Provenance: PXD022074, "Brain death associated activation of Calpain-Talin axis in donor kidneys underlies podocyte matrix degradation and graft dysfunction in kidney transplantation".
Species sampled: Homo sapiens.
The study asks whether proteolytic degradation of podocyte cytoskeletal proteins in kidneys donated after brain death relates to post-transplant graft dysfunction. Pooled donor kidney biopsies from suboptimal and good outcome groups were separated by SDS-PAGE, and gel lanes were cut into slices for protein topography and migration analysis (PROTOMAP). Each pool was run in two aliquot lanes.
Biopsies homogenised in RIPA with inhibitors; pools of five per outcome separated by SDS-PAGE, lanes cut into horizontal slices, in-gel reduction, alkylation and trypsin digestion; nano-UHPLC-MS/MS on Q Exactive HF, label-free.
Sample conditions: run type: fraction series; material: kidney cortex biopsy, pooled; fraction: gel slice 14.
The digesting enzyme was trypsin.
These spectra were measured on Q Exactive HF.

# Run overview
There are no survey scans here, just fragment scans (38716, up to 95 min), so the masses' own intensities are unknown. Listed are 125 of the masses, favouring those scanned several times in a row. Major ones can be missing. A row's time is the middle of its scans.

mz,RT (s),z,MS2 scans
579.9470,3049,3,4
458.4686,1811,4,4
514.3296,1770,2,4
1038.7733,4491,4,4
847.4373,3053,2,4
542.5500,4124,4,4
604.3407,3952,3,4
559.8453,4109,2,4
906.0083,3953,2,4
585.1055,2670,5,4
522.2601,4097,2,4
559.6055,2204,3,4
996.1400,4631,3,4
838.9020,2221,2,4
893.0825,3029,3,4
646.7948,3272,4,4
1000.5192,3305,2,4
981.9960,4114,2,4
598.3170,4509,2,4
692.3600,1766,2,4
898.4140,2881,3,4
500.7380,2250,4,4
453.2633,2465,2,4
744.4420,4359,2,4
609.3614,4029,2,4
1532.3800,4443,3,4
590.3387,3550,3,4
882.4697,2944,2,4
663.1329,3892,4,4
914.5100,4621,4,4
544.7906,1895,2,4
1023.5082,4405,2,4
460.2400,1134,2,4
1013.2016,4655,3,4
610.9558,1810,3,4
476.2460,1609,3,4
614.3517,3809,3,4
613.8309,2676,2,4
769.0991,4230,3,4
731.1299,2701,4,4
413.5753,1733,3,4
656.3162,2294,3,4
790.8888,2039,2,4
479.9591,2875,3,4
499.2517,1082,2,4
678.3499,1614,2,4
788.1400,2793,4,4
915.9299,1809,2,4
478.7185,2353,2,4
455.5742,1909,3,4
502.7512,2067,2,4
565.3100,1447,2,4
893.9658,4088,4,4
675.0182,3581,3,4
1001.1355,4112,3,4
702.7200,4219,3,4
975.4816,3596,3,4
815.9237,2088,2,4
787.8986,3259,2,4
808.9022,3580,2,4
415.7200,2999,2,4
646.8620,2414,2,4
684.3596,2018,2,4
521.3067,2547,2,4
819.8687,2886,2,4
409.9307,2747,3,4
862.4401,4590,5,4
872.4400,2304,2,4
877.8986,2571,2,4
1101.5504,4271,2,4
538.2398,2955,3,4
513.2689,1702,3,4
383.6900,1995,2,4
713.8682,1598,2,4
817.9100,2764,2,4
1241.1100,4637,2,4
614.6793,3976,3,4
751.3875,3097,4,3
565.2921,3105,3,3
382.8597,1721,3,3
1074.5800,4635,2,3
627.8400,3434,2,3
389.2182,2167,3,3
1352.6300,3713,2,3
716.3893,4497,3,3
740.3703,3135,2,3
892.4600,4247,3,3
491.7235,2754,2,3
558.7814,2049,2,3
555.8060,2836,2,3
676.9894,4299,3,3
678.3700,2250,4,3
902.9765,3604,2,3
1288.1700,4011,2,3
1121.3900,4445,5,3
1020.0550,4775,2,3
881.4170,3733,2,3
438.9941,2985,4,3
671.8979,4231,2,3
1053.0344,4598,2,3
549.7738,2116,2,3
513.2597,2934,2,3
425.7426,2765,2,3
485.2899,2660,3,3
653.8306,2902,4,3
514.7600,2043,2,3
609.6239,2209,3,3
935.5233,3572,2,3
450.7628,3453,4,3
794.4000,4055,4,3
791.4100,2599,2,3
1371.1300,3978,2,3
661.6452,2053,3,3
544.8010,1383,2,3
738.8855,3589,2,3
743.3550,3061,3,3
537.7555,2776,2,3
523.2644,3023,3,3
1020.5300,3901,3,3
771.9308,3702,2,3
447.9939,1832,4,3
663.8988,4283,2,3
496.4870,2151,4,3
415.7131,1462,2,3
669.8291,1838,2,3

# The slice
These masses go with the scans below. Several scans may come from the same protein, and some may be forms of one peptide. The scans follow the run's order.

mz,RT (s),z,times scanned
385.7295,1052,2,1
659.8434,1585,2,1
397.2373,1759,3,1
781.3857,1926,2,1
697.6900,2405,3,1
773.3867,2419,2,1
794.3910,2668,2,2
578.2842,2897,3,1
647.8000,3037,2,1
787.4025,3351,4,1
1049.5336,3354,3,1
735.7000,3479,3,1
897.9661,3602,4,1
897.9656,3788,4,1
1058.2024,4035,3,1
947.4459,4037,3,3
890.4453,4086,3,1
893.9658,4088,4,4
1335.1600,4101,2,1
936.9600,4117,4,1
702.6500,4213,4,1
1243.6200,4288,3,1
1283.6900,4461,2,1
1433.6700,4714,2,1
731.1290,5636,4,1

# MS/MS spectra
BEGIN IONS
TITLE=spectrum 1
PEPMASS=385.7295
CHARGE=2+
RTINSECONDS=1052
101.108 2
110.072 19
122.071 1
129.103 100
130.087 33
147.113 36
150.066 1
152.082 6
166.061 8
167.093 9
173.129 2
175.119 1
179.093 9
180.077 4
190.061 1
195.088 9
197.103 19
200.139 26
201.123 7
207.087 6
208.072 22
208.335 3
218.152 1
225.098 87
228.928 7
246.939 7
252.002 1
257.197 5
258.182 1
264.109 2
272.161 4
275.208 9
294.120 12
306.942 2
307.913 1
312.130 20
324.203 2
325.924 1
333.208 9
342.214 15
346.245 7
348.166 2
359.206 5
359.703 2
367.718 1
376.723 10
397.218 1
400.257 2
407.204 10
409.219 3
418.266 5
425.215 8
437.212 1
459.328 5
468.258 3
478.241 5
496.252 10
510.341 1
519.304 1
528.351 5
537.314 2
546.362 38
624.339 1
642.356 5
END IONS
Fragment ions:
* 101.108 = K immonium
* 110.072 = H immonium
* 129.103 = y1-H2O
* 130.087 = y1-NH3
* 147.113 = y1
* 173.129 = int SL-CO
* 197.103 = a2
* 200.139 = int AK
* 201.123 = int SL
* 207.087 = b2-H2O
* 225.098 = b2
* 257.197 = y2-H2O
* 258.182 = y2-NH3
* 272.161 = int SLA
* 275.208 = y2
* 294.120 = b3-H2O
* 312.130 = b3
* 333.208 = y6-H2O++
* 342.214 = y6++
* 346.245 = y3
* 376.723 = precursor-H2O++
* 397.218 = a4
* 400.257 = int SLAK
* 407.204 = b4-H2O
* 409.219 = int HSLA
* 425.215 = b4
* 459.328 = y4
* 468.258 = a5
* 478.241 = b5-H2O
* 496.252 = b5
* 528.351 = y5-H2O
* 546.362 = y5
Call: SHSLAKK - very high

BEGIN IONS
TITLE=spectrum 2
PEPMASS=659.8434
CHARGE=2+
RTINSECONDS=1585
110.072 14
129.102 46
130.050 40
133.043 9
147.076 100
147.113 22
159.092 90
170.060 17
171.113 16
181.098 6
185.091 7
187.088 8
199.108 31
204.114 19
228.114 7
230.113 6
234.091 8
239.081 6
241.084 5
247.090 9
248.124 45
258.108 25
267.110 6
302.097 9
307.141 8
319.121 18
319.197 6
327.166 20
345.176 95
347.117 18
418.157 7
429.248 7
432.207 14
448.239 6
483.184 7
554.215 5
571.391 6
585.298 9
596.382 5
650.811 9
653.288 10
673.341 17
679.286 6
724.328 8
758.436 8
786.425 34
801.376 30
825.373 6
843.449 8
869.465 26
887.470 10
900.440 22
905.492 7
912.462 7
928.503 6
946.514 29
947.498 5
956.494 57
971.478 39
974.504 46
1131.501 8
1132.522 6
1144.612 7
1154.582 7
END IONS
Fragment ions:
* 130.050 = y1-NH3
* 147.076 = y1
* 171.113 = int PT-CO
* 181.098 = int PT-H2O
* 185.091 = int SP
* 199.108 = int PT
* 230.113 = y2-H2O
* 248.124 = y2
* 258.108 = int EQ
* 327.166 = y3-H2O
* 345.176 = y3
* 432.207 = y4
* 673.341 = b5
* 786.425 = b6
* 869.465 = b7-H2O
* 887.470 = b7
* 946.514 = a8
* 956.494 = b8-H2O
* 974.504 = b8
* 1154.582 = b10-H2O
Call: KREQMLTSPTQ - very high

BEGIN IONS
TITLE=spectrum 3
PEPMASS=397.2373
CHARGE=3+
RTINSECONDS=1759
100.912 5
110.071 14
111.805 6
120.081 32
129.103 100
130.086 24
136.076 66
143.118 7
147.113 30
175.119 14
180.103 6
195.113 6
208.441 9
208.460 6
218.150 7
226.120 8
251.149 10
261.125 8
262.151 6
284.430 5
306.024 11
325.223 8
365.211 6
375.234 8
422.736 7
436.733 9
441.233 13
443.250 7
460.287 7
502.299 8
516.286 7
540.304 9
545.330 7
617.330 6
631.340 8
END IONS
Fragment ions:
* 129.103 = y1-H2O
* 130.086 = y1-NH3
* 147.113 = y1
* 195.113 = b3++
* 218.150 = y2
* 325.223 = b3-CH4SO
* 422.736 = b7++
* 460.287 = y4
* 502.299 = b4
* 617.330 = b5
Call: KLM[+15.9949]LDLNKAK - very high

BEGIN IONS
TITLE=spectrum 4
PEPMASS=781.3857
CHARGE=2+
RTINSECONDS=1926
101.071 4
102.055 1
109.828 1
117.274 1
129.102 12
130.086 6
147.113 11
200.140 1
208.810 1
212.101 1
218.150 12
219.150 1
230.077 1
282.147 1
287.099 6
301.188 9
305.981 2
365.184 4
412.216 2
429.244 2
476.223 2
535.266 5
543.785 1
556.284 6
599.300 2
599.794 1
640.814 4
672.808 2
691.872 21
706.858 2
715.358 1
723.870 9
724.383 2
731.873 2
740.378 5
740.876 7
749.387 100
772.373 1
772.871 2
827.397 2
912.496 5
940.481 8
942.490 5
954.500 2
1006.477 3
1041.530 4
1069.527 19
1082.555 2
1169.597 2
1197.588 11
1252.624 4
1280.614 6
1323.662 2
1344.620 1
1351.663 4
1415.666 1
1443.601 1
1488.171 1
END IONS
Fragment ions:
* 101.071 = Q immonium
* 102.055 = E immonium
* 129.102 = y1-H2O
* 130.086 = y1-NH3
* 147.113 = y1
* 200.140 = y2-H2O
* 218.150 = y2
* 230.077 = b2
* 287.099 = b3
* 301.188 = y3-CH4SO
* 365.184 = y3
* 429.244 = y4-CH4SO
* 476.223 = y4-NH3
* 535.266 = b10++
* 556.284 = b5
* 599.300 = b11++
* 672.808 = b12++
* 691.872 = y13-CH4SO++
* 715.358 = y13-NH3++
* 723.870 = y13++
* 740.378 = b7
* 749.387 = precursor-CH4SO++
* 772.373 = precursor-H2O++
* 772.871 = precursor-NH3++
* 827.397 = b8
* 940.481 = b9
* 942.490 = y9-CH4SO
* 1006.477 = y9
* 1041.530 = a10
* 1069.527 = b10
* 1169.597 = a11
* 1197.588 = b11
* 1280.614 = b12-CH4SO
* 1344.620 = b12
* 1351.663 = b13-CH4SO
* 1415.666 = b13
Call: DNGIRPSSLEQM[+15.9949]AK - very high

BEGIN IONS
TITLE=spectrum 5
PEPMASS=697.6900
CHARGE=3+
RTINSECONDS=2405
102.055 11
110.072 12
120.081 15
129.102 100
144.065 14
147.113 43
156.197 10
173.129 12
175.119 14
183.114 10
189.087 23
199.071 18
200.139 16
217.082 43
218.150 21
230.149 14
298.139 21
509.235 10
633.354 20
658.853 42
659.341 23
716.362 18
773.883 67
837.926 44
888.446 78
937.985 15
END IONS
Fragment ions:
* 102.055 = E immonium
* 129.102 = y1-H2O
* 147.113 = y1
* 189.087 = a2
* 199.071 = b2-H2O
* 200.139 = y2-H2O
* 217.082 = b2
* 218.150 = y2
* 230.149 = int TK
* 298.139 = b3-H2O
* 658.853 = y12++
* 659.341 = y18+++
* 716.362 = y13++
* 773.883 = y14++
* 837.926 = y15++
* 888.446 = y16++
* 937.985 = y17++
Call: DTVTKDN[+0.9840]GIRPSSLEQMAK - high

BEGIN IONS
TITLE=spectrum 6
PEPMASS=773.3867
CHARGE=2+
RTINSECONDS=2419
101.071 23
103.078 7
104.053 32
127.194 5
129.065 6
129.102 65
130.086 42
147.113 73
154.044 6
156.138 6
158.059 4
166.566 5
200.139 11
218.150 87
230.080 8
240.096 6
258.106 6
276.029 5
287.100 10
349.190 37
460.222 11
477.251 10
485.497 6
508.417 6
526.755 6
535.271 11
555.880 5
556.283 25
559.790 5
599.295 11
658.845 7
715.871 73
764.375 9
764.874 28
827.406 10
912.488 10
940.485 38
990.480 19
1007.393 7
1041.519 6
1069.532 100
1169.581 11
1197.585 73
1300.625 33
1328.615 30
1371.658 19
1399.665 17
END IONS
Relative to scan 4, this peptide measures about 16.00 Da lighter. Shared peaks include that scan's b8, b9, b10, b10++, b11, b11++, y1 and y2. Moved by the same mass, divided by the ion's charge: scan 4's b12 to 1328.615, b13 to 1399.665, y3 to 349.190, y9 to 990.480, y13++ to 715.871.
Fragment ions:
* 101.071 = Q immonium
* 104.053 = M immonium
* 129.102 = y1-H2O
* 130.086 = y1-NH3
* 147.113 = y1
* 200.139 = y2-H2O
* 218.150 = y2
* 230.080 = b2
* 240.096 = int EQ-H2O
* 258.106 = int EQ
* 287.100 = b3
* 349.190 = y3
* 460.222 = y4-NH3
* 477.251 = y4
* 526.755 = b10-NH3++
* 535.271 = b10++
* 556.283 = b5
* 599.295 = b11++
* 658.845 = y12++
* 715.871 = y13++
* 764.375 = precursor-H2O++
* 764.874 = precursor-NH3++
* 827.406 = b8
* 912.488 = a9
* 940.485 = b9
* 990.480 = y9
* 1069.532 = b10
* 1197.585 = b11
* 1300.625 = a12
* 1328.615 = b12
* 1399.665 = b13
Call: DNGIRPSSLEQMAK - very high

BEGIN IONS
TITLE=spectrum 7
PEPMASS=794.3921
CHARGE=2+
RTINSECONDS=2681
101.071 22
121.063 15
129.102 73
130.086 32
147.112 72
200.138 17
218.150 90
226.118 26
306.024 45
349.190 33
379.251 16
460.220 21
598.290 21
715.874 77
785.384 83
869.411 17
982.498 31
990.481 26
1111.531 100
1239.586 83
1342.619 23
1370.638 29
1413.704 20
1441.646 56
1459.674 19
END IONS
Compared with scan 6, the neutral mass is about 42.01 Da heavier. The peaks in common include that scan's y1, y2, y3, y9 and y13++. Shifted by that mass: that scan's b5 to 598.290, b8 to 869.411, b9 to 982.498, b10 to 1111.531, b11 to 1239.586.
Fragment ions:
* 101.071 = Q immonium
* 129.102 = y1-H2O
* 130.086 = y1-NH3
* 147.112 = y1
* 200.138 = y2-H2O
* 218.150 = y2
* 349.190 = y3
* 460.220 = y4-NH3
* 598.290 = b5
* 715.874 = y13++
* 785.384 = precursor-H2O++
* 869.411 = b8
* 982.498 = b9
* 990.481 = y9
* 1111.531 = b10
* 1239.586 = b11
* 1370.638 = b12
* 1413.704 = y13-NH3
* 1441.646 = b13
Call: [+42.0106]-DNGIRPSSLEQMAK - high

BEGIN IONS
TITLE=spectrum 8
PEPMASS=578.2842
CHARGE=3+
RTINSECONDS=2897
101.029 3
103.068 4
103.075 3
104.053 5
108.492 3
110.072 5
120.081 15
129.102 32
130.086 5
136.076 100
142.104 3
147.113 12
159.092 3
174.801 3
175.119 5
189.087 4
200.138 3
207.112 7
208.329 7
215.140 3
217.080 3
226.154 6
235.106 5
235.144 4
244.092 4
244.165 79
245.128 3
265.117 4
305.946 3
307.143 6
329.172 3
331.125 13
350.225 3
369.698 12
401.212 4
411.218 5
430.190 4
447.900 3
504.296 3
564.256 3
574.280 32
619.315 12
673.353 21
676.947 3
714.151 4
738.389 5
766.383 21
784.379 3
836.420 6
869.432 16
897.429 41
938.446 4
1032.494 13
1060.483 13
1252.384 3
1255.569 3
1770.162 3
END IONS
Fragment ions:
* 104.053 = M immonium
* 120.081 = F immonium
* 129.102 = y1-H2O
* 130.086 = y1-NH3
* 136.076 = Y immonium
* 147.113 = y1
* 207.112 = a2
* 226.154 = y2-H2O
* 235.106 = b2
* 244.092 = int QD
* 244.165 = y2
* 331.125 = int SQD
* 430.190 = int VSQD
* 504.296 = b4
* 574.280 = y5
* 619.315 = b5
* 673.353 = y6
* 738.389 = a6
* 766.383 = b6
* 836.420 = y7
* 869.432 = a7
* 897.429 = b7
* 1032.494 = a8
* 1060.483 = b8
Call: AYLRDFMYVSQDPK - very high

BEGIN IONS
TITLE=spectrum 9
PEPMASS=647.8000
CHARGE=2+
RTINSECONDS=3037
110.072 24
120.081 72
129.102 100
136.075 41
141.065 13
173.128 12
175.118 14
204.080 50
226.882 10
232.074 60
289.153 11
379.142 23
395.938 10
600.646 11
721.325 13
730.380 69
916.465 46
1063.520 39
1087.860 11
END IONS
Fragment ions:
* 120.081 = F immonium
* 175.118 = y1
* 204.080 = a2
* 232.074 = b2
* 379.142 = b3
* 730.380 = y7
* 916.465 = y8
* 1063.520 = y9
Call: C[+57.0215]AFWGNVEVGR - high

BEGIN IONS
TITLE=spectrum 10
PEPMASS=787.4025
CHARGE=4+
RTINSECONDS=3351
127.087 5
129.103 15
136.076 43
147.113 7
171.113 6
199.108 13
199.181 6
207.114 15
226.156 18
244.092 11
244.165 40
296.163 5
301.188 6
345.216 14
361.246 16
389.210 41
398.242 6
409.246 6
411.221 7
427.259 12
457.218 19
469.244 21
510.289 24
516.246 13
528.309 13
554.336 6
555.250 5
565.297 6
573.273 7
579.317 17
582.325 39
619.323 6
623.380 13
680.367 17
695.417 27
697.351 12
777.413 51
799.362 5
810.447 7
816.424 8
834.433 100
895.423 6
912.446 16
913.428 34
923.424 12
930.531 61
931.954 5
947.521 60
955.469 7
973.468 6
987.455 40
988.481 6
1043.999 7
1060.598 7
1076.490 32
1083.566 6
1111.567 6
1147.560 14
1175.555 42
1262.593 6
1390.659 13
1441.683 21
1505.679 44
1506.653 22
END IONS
Compared with scan 8, the neutral mass is about 1413.75 Da heavier. The peaks in common include scan 8's b5, y1 and y2.
Fragment ions:
* 129.103 = y1-H2O
* 136.076 = Y immonium
* 147.113 = y1
* 171.113 = int LG
* 199.108 = int PT
* 207.114 = a2
* 226.156 = y2-H2O
* 244.092 = int QD
* 244.165 = y2
* 345.216 = y3
* 389.210 = y7++
* 398.242 = y4-H2O
* 457.218 = b7++
* 469.244 = int QDPK
* 579.317 = y5
* 582.325 = int PKDQL
* 619.323 = b5
* 680.367 = y6
* 777.413 = y7
* 816.424 = y8-H2O
* 834.433 = y8
* 895.423 = b7-H2O
* 913.428 = b7
* 923.424 = b15++
* 947.521 = y9
* 987.455 = b16++
* 1043.999 = b17++
* 1060.598 = y10
* 1076.490 = b8
* 1111.567 = b9-CH4SO
* 1147.560 = a9
* 1175.555 = b9
* 1262.593 = b10
* 1390.659 = b11
* 1441.683 = b12-CH4SO
* 1505.679 = b12
Call: AYLRDFM[+15.9949]YVSQDPKDQLLLGPTYATPK - very high

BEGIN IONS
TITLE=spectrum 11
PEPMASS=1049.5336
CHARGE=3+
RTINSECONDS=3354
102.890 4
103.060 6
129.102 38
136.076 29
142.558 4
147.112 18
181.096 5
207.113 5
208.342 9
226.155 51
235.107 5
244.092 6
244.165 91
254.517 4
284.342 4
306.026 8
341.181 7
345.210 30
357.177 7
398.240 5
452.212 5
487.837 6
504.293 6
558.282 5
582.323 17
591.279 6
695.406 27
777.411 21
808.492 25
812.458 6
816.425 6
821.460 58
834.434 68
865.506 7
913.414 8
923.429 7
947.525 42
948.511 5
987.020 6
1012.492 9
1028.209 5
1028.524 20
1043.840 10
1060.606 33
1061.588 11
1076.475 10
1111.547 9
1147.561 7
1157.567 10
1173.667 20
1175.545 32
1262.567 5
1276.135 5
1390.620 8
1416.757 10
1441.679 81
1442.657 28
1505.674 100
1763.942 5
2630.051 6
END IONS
The same neutral mass as scan 10, in a different charge state and at about the same time. Shared peaks include that scan's b15++, y1, y2, y3, y7, y8, y9 and y10.
Fragment ions:
* 129.102 = y1-H2O
* 136.076 = Y immonium
* 147.112 = y1
* 207.113 = a2
* 226.155 = y2-H2O
* 235.107 = b2
* 244.092 = int QD
* 244.165 = y2
* 341.181 = int DPK
* 345.210 = y3
* 357.177 = int DQL
* 398.240 = y4-H2O
* 504.293 = b4
* 582.323 = int PKDQL
* 695.406 = int PKDQLL
* 777.411 = y7
* 812.458 = y15-H2O++
* 816.425 = y8-H2O
* 821.460 = y15++
* 834.434 = y8
* 913.414 = b7
* 923.429 = b15++
* 947.525 = y9
* 1043.840 = precursor-NH3+++
* 1060.606 = y10
* 1076.475 = b8
* 1111.547 = b9-CH4SO
* 1147.561 = a9
* 1157.567 = b9-H2O
* 1173.667 = y11
* 1175.545 = b9
* 1262.567 = b10
* 1276.135 = b22-NH3++
* 1390.620 = b11
* 1416.757 = y13
* 1505.674 = b12
Call: AYLRDFM[+15.9949]YVSQDPKDQLLLGPTYATPK - very high

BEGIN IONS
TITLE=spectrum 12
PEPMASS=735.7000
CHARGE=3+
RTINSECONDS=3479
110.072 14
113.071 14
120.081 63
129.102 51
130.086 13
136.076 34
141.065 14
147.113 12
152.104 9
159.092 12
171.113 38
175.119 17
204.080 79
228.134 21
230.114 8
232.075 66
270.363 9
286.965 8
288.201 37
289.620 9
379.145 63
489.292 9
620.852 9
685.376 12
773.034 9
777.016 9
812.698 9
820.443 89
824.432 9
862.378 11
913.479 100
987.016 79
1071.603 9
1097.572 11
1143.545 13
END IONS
Fragment ions:
* 120.081 = F immonium
* 159.092 = W immonium
* 175.119 = y1
* 204.080 = a2
* 232.075 = b2
* 288.201 = y2
* 379.145 = b3
* 620.852 = y11++
* 685.376 = y12++
* 820.443 = y15++
* 913.479 = y16++
* 987.016 = y17++
Call: C[+57.0215]AFWGNVEVGRDVTVPELR as its M+1 isotope - high

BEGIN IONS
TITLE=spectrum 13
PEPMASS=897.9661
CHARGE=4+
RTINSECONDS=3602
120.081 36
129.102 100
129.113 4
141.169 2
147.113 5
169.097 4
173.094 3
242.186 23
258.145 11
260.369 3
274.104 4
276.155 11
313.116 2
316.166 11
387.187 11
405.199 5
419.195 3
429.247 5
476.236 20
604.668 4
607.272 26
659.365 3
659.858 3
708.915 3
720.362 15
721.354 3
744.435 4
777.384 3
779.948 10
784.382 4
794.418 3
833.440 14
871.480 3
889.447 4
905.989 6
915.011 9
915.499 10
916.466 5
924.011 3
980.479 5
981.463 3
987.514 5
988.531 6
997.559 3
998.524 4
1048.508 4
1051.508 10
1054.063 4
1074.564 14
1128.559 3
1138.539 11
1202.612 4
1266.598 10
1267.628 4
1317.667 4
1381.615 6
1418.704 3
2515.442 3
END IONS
Fragment ions:
* 120.081 = F immonium
* 129.102 = y1-H2O
* 147.113 = y1
* 169.097 = int PA
* 173.094 = int TA
* 242.186 = b2
* 258.145 = y2-H2O
* 274.104 = int TDG
* 276.155 = y2
* 316.166 = int PAF
* 387.187 = y3-H2O
* 405.199 = y3
* 419.195 = int PYGT
* 429.247 = int PAFI
* 476.236 = y4
* 607.272 = y5
* 708.915 = b13++
* 720.362 = y6
* 744.435 = b14++
* 779.948 = b15++
* 833.440 = y7
* 871.480 = b17-H2O++
* 915.011 = b18-H2O++
* 915.499 = b18-NH3++
* 924.011 = b18++
* 980.479 = y8
* 987.514 = y9-CH4SO
* 988.531 = b19-H2O++
* 997.559 = b19++
* 1051.508 = y9
* 1054.063 = b20++
* 1138.539 = y10
* 1202.612 = y12-CH4SO
* 1266.598 = y12
* 1381.615 = y13
Call: LKPAFIKPYGTVTAANSSFLTDGASAM[+15.9949]LIMAEEK - very high

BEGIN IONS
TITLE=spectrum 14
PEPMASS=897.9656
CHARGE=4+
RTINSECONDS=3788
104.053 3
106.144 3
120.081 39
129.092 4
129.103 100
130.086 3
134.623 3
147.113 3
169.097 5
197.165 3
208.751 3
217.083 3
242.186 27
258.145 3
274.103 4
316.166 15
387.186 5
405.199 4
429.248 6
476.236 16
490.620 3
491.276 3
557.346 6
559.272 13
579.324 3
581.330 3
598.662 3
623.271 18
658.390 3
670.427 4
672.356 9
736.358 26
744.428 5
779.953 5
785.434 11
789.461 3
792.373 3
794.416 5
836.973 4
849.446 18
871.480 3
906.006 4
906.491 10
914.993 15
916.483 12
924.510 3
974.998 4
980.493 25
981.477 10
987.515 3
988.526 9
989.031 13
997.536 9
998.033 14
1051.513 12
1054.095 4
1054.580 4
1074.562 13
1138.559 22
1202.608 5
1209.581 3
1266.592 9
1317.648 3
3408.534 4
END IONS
The same precursor as scan 13, but 3 min later. A modification may sit on another residue here, which would move the fragments between the two sites. Shared peaks include that scan's b19++, y1, y3, y4, y8, y9, y10 and y12.
Fragment ions:
* 104.053 = M immonium
* 120.081 = F immonium
* 129.103 = y1-H2O
* 130.086 = y1-NH3
* 147.113 = y1
* 169.097 = int PA
* 217.083 = int TD
* 242.186 = b2
* 258.145 = y2-H2O
* 274.103 = int TDG
* 316.166 = int PAF
* 387.186 = y3-H2O
* 405.199 = y3
* 429.248 = int PAFI
* 476.236 = y4
* 557.346 = b5
* 559.272 = y5-CH4SO
* 623.271 = y5
* 658.390 = b12++
* 670.427 = b6
* 672.356 = y6-CH4SO
* 736.358 = y6
* 744.428 = b14++
* 779.953 = b15++
* 836.973 = b16++
* 849.446 = y7
* 871.480 = b17-H2O++
* 914.993 = b18-H2O++
* 916.483 = y8-CH4SO
* 980.493 = y8
* 987.515 = y9-CH4SO
* 988.526 = b19-H2O++
* 989.031 = b19-NH3++
* 997.536 = b19++
* 998.033 = b19++ 13C
* 1051.513 = y9
* 1054.095 = b20++
* 1138.559 = y10
* 1202.608 = y12-CH4SO
* 1209.581 = y11
* 1266.592 = y12
Call: LKPAFIKPYGTVTAANSSFLTDGASAMLIM[+15.9949]AEEK - very high

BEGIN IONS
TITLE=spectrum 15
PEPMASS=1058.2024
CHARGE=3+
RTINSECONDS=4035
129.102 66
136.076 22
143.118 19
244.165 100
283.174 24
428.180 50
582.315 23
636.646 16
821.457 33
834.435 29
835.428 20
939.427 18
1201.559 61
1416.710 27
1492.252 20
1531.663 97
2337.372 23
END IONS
Fragment ions:
* 129.102 = y1-H2O
* 136.076 = Y immonium
* 244.165 = y2
* 582.315 = int PKDQL
* 821.457 = y15++
* 834.435 = y8
* 939.427 = b7
* 1201.559 = b9
* 1531.663 = b12
Call: [+42.0106]-AYLRDFMYVSQDPKDQLLLGPTYATPK - very low

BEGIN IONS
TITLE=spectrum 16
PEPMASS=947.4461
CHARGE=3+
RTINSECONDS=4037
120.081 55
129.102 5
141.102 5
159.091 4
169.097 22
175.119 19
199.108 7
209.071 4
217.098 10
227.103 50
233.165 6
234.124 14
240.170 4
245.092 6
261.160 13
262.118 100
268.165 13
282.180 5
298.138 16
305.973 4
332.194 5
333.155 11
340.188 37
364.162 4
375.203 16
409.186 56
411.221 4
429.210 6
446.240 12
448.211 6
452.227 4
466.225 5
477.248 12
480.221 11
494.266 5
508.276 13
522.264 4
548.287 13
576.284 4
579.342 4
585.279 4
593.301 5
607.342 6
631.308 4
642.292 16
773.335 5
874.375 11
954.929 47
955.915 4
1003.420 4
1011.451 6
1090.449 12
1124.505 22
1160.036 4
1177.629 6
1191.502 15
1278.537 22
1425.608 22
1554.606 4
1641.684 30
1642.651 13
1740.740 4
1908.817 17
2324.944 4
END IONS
Fragment ions:
* 120.081 = F immonium
* 141.102 = int AP-CO
* 169.097 = int AP
* 175.119 = y1
* 199.108 = int PE-CO
* 227.103 = int PE
* 233.165 = int FL-CO
* 234.124 = a2
* 245.092 = b2-NH3
* 261.160 = int FL
* 262.118 = b2
* 268.165 = int PAV
* 282.180 = int LAP
* 298.138 = int APE
* 332.194 = int FLA
* 340.188 = int PEL
* 375.203 = int NFL
* 409.186 = b3
* 411.221 = int LAPE
* 446.240 = int NFLA
* 448.211 = y4
* 508.276 = int PELPA
* 522.264 = b4
* 576.284 = b5-NH3
* 585.279 = y5
* 593.301 = b5
* 607.342 = int PELPAV
* 631.308 = int PAVSEF
* 642.292 = y6
* 773.335 = y7
* 874.375 = y8
* 954.929 = y18++
* 1003.420 = y9
* 1011.451 = y19++
* 1090.449 = y10
* 1124.505 = y21++
* 1160.036 = y22++
* 1191.502 = y11
* 1278.537 = y12
* 1425.608 = y13
* 1641.684 = y15
* 1740.740 = y16
* 1908.817 = y18
Call: FNFLAPELPAVSEFSTSETMGHSADR - very high

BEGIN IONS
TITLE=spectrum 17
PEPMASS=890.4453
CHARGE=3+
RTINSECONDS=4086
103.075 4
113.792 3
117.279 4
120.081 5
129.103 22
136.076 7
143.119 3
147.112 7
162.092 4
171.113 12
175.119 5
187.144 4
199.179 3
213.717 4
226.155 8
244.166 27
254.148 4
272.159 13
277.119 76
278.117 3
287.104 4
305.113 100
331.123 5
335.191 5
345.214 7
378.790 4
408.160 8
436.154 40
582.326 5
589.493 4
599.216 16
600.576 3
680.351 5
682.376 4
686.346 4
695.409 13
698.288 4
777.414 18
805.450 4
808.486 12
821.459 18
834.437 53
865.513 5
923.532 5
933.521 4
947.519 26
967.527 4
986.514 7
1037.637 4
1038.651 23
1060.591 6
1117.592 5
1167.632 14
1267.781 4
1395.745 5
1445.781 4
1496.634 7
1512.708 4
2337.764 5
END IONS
Compared with scan 11, this peptide measures about 477.26 Da lighter. The peaks in common include scan 11's y1, y2, y3, y7, y8, y9, y10 and y15++. Shifted by that mass: that scan's b7 to 436.154 (b3 here), b8 to 599.216 (b4 here), b9 to 698.288 (b5 here).
Fragment ions:
* 120.081 = F immonium
* 129.103 = y1-H2O
* 136.076 = Y immonium
* 143.119 = int LG-CO
* 147.112 = y1
* 171.113 = int LG
* 226.155 = y2-H2O
* 244.166 = y2
* 277.119 = a2
* 287.104 = b2-H2O
* 305.113 = b2
* 331.123 = int SQD
* 345.214 = y3
* 408.160 = a3
* 436.154 = b3
* 582.326 = int PKDQL
* 599.216 = b4
* 680.351 = y6
* 695.409 = int PKDQLL
* 698.288 = b5
* 777.414 = y7
* 821.459 = y15++
* 834.437 = y8
* 947.519 = y9
* 986.514 = y18++
* 1060.591 = y10
* 1117.592 = y20++
* 1496.634 = b12
Call: [+42.0106]-DFMYVSQDPKDQLLLGPTYATPK - high

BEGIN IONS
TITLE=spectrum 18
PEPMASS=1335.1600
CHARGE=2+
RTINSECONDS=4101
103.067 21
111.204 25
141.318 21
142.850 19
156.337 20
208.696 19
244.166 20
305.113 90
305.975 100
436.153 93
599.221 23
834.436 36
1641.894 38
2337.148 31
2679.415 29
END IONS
Fragment ions:
* 244.166 = y2
* 305.113 = b2
* 436.153 = b3
* 599.221 = b4
* 834.436 = y8
Call: [+42.0106]-DFMYVSQDPKDQLLLGPTYATPK - very low

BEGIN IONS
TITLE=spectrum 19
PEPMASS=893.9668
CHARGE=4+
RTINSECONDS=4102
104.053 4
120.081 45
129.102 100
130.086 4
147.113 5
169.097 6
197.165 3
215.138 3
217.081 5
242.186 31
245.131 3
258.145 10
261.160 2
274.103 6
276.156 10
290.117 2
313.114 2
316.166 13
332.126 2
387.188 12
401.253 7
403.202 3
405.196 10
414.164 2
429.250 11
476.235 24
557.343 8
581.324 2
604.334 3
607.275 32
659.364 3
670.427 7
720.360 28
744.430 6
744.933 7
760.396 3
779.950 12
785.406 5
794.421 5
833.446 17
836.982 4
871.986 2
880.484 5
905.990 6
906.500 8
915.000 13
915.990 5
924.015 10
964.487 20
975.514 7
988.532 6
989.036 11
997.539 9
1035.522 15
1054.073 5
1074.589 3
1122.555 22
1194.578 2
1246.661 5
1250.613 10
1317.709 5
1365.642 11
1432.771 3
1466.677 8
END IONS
Relative to scan 14, this peptide measures about 16.00 Da lighter. Shared peaks include that scan's b14++, b15++, b16++, b19++, b20++, y1, y3 and y4. Moved by the same mass: that scan's y5 to 607.275, y6 to 720.360, y7 to 833.446, y8 to 964.487, y9 to 1035.522.
Fragment ions:
* 104.053 = M immonium
* 120.081 = F immonium
* 129.102 = y1-H2O
* 130.086 = y1-NH3
* 147.113 = y1
* 169.097 = int PA
* 215.138 = int LT
* 217.081 = int TD
* 242.186 = b2
* 245.131 = int ML
* 258.145 = y2-H2O
* 261.160 = int FI
* 274.103 = int TDG
* 276.156 = y2
* 290.117 = int SAM
* 316.166 = int PAF
* 332.126 = int MAE
* 387.188 = y3-H2O
* 403.202 = int SAML
* 405.196 = y3
* 429.250 = int PAFI
* 476.235 = y4
* 557.343 = b5
* 607.275 = y5
* 670.427 = b6
* 720.360 = y6
* 744.430 = b14++
* 744.933 = b14++ 13C
* 779.950 = b15++
* 833.446 = y7
* 836.982 = b16++
* 871.986 = b17-NH3++
* 880.484 = b17++
* 915.000 = b18-H2O++
* 924.015 = b18++
* 964.487 = y8
* 988.532 = b19-H2O++
* 989.036 = b19-NH3++
* 997.539 = b19++
* 1035.522 = y9
* 1054.073 = b20++
* 1122.555 = y10
* 1250.613 = y12
* 1365.642 = y13
* 1466.677 = y14
Call: LKPAFIKPYGTVTAANSSFLTDGASAMLIMAEEK - very high

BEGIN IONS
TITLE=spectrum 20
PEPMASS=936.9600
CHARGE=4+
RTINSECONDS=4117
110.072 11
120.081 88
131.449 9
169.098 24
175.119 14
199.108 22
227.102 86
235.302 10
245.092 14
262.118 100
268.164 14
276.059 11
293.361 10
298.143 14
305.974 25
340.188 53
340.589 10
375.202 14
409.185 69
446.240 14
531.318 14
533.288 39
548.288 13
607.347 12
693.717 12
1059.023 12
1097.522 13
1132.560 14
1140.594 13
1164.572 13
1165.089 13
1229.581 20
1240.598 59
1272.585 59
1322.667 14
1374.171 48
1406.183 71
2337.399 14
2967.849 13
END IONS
Fragment ions:
* 110.072 = H immonium
* 120.081 = F immonium
* 169.098 = int AP
* 175.119 = y1
* 199.108 = int PE-CO
* 227.102 = int PE
* 245.092 = b2-NH3
* 262.118 = b2
* 268.164 = int PAV
* 340.188 = int PEL
* 375.202 = int NFL
* 409.185 = b3
* 446.240 = int NFLA
* 531.318 = y10++
* 607.347 = int PELPAV
* 1132.560 = y22-CH4SO++
* 1164.572 = y22++
* 1240.598 = y24-CH4SO++
* 1272.585 = y24++
* 1374.171 = y27-CH4SO++
* 1406.183 = y27++
Call: FNFLAPELPAVSEFSTSETM[+15.9949]GHSADRLAAAFAVSR as its M+2 isotope - low

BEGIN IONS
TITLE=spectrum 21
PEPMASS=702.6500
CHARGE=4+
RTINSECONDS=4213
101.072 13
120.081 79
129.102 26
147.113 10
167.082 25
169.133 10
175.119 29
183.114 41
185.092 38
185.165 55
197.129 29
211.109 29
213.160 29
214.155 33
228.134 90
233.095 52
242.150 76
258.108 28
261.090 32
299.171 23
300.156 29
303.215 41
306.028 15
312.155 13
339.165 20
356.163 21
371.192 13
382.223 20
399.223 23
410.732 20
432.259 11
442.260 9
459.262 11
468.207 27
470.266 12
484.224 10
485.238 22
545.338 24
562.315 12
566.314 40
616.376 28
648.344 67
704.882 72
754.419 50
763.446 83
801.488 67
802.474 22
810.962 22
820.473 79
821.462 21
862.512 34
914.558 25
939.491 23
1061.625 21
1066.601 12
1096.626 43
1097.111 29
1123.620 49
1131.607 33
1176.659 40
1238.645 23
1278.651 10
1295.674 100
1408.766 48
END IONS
Fragment ions:
* 101.072 = Q immonium
* 120.081 = F immonium
* 129.102 = y1-H2O
* 147.113 = y1
* 233.095 = a2
* 261.090 = b2
* 356.163 = b3-H2O
* 484.224 = b4-H2O
* 801.488 = y7
* 914.558 = y8
* 1061.625 = y9
* 1096.626 = y20++
* 1176.659 = y10
Call: EMIQLPGARPILDPVDFLGLQDKIK as its M+1 isotope - high

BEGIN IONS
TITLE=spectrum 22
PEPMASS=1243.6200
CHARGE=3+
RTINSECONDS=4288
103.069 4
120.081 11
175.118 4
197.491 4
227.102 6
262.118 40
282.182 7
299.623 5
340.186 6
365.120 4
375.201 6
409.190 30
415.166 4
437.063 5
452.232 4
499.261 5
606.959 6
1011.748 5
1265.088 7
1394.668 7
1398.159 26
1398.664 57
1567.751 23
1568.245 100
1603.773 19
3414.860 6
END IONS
Fragment ions:
* 120.081 = F immonium
* 175.118 = y1
* 262.118 = b2
* 282.182 = int LAP
* 340.186 = int PEL
* 375.201 = int NFL
* 409.190 = b3
* 1398.159 = y27++
* 1398.664 = y27++ 13C
* 1567.751 = y30++
* 1568.245 = y30++ 13C
Call: FNFLAPELPAVSEFSTSETMGHSADRLAAAFAVSR as its M+2 isotope - low

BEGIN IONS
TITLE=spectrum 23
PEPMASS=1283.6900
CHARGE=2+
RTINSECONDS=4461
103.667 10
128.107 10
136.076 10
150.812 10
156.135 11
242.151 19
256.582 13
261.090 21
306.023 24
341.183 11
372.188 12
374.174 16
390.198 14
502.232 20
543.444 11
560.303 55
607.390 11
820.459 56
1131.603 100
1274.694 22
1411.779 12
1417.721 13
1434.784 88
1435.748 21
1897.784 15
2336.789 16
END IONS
Fragment ions:
* 242.151 = int IQ
* 261.090 = b2
* 372.188 = y3-H2O
* 374.174 = b3
* 390.198 = y3
* 502.232 = b4
* 560.303 = y5
* 820.459 = y7
* 1131.603 = y10
* 1434.784 = b13
Call: EMIQLPGARPILDPVDFLGLQDK as its M+1 isotope - high

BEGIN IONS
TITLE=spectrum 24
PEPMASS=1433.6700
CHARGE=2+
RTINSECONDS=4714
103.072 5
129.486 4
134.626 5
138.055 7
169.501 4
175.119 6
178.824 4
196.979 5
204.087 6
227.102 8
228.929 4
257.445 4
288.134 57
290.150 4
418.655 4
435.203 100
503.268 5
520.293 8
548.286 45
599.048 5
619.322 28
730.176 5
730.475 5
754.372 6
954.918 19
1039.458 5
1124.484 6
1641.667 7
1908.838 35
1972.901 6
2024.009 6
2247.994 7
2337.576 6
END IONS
Fragment ions:
* 175.119 = y1
* 227.102 = int PE
* 288.134 = b2
* 290.150 = y2
* 435.203 = b3
* 520.293 = a4
* 548.286 = b4
* 619.322 = b5
* 954.918 = y18++
* 1641.667 = y15
* 1908.838 = y18
* 2247.994 = y21
Call: [+26.0157]-FNFLAPELPAVSEFSTSETMGHSADR - low

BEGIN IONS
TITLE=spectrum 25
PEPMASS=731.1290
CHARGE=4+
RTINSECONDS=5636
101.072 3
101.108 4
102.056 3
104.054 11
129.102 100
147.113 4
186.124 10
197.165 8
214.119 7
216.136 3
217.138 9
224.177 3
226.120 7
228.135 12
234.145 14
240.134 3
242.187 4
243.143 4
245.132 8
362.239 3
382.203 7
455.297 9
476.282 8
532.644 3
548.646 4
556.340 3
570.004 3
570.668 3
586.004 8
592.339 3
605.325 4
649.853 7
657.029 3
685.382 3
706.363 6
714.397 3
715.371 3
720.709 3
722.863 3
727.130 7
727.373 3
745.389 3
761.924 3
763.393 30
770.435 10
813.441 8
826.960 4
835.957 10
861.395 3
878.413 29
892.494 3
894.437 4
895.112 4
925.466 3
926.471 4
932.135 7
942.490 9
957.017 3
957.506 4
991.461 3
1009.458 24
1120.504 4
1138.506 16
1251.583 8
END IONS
Fragment ions:
* 101.108 = K immonium
* 102.056 = E immonium
* 104.054 = M immonium
* 129.102 = y1-H2O
* 147.113 = y1
* 649.853 = y10++
* 925.466 = b16++
Call: DLIKLFAC[+57.0215]YNDGVINLLEKFFEMK as its M+1 isotope - very low; MIDFQM[+15.9949]LNQLC[+57.0215]RTIINPSVIPC[+57.0215]LK as its M+1 isotope - very low

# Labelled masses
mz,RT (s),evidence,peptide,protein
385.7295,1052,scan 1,SHSLAKK,HADHB
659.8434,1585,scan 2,KREQMLTSPTQ,AGK
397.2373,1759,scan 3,KLM[+15.9949]LDLNKAK,HADHB
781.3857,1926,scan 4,DNGIRPSSLEQM[+15.9949]AK,HADHB
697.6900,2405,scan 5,DTVTKDN[+0.9840]GIRPSSLEQMAK,HADHB
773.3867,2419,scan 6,DNGIRPSSLEQMAK,HADHB
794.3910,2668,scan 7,[+42.0106]-DNGIRPSSLEQMAK,HADHB
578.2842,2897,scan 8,AYLRDFMYVSQDPK,HADHB
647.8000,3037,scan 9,C[+57.0215]AFWGNVEVGR,FDXR
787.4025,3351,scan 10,AYLRDFM[+15.9949]YVSQDPKDQLLLGPTYATPK,HADHB
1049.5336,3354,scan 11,AYLRDFM[+15.9949]YVSQDPKDQLLLGPTYATPK,HADHB
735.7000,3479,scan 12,C[+57.0215]AFWGNVEVGRDVTVPELR as its M+1 isotope,FDXR
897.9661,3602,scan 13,LKPAFIKPYGTVTAANSSFLTDGASAM[+15.9949]LIMAEEK,HADHB
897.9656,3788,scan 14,LKPAFIKPYGTVTAANSSFLTDGASAMLIM[+15.9949]AEEK,HADHB
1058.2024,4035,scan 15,[+42.0106]-AYLRDFMYVSQDPKDQLLLGPTYATPK (only a guess),"HADHB, if the peptide is right"
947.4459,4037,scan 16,FNFLAPELPAVSEFSTSETMGHSADR,HADHB
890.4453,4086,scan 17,[+42.0106]-DFMYVSQDPKDQLLLGPTYATPK,HADHB
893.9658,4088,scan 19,LKPAFIKPYGTVTAANSSFLTDGASAMLIMAEEK,HADHB
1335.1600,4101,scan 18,[+42.0106]-DFMYVSQDPKDQLLLGPTYATPK (only a guess),"HADHB, if the peptide is right"
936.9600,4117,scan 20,FNFLAPELPAVSEFSTSETM[+15.9949]GHSADRLAAAFAVSR as its M+2 isotope (uncertain),"HADHB, if the peptide is right"
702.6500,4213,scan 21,EMIQLPGARPILDPVDFLGLQDKIK as its M+1 isotope,FDXR
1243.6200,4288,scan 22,FNFLAPELPAVSEFSTSETMGHSADRLAAAFAVSR as its M+2 isotope (uncertain),"HADHB, if the peptide is right"
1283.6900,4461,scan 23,EMIQLPGARPILDPVDFLGLQDK as its M+1 isotope,FDXR
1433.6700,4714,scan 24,[+26.0157]-FNFLAPELPAVSEFSTSETMGHSADR (only a guess),"HADHB, if the peptide is right"
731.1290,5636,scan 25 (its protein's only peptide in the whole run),DLIKLFAC[+57.0215]YNDGVINLLEKFFEMK as its M+1 isotope (only a guess),"SNAP91, if the peptide is right (rests on one peptide)"

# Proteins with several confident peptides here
- Scans 1, 3, 4, 5, 6, 7, 8, 10, 11, 13, 14, 16, 17 and 19: 9 peptides of Trifunctional enzyme subunit beta, mitochondrial (HADHB, P55084). These scans cover residues 181-190, 204-229, 248-254, 273-325 and 335-361 of its 474 residues. Scans 15, 18, 20, 22 and 24 may belong here too.
- Scans 9, 12, 21 and 23: 4 peptides of NADPH:adrenodoxin oxidoreductase, mitochondrial (FDXR, P22570). These scans cover residues 105-123 and 243-267 of its 491 residues.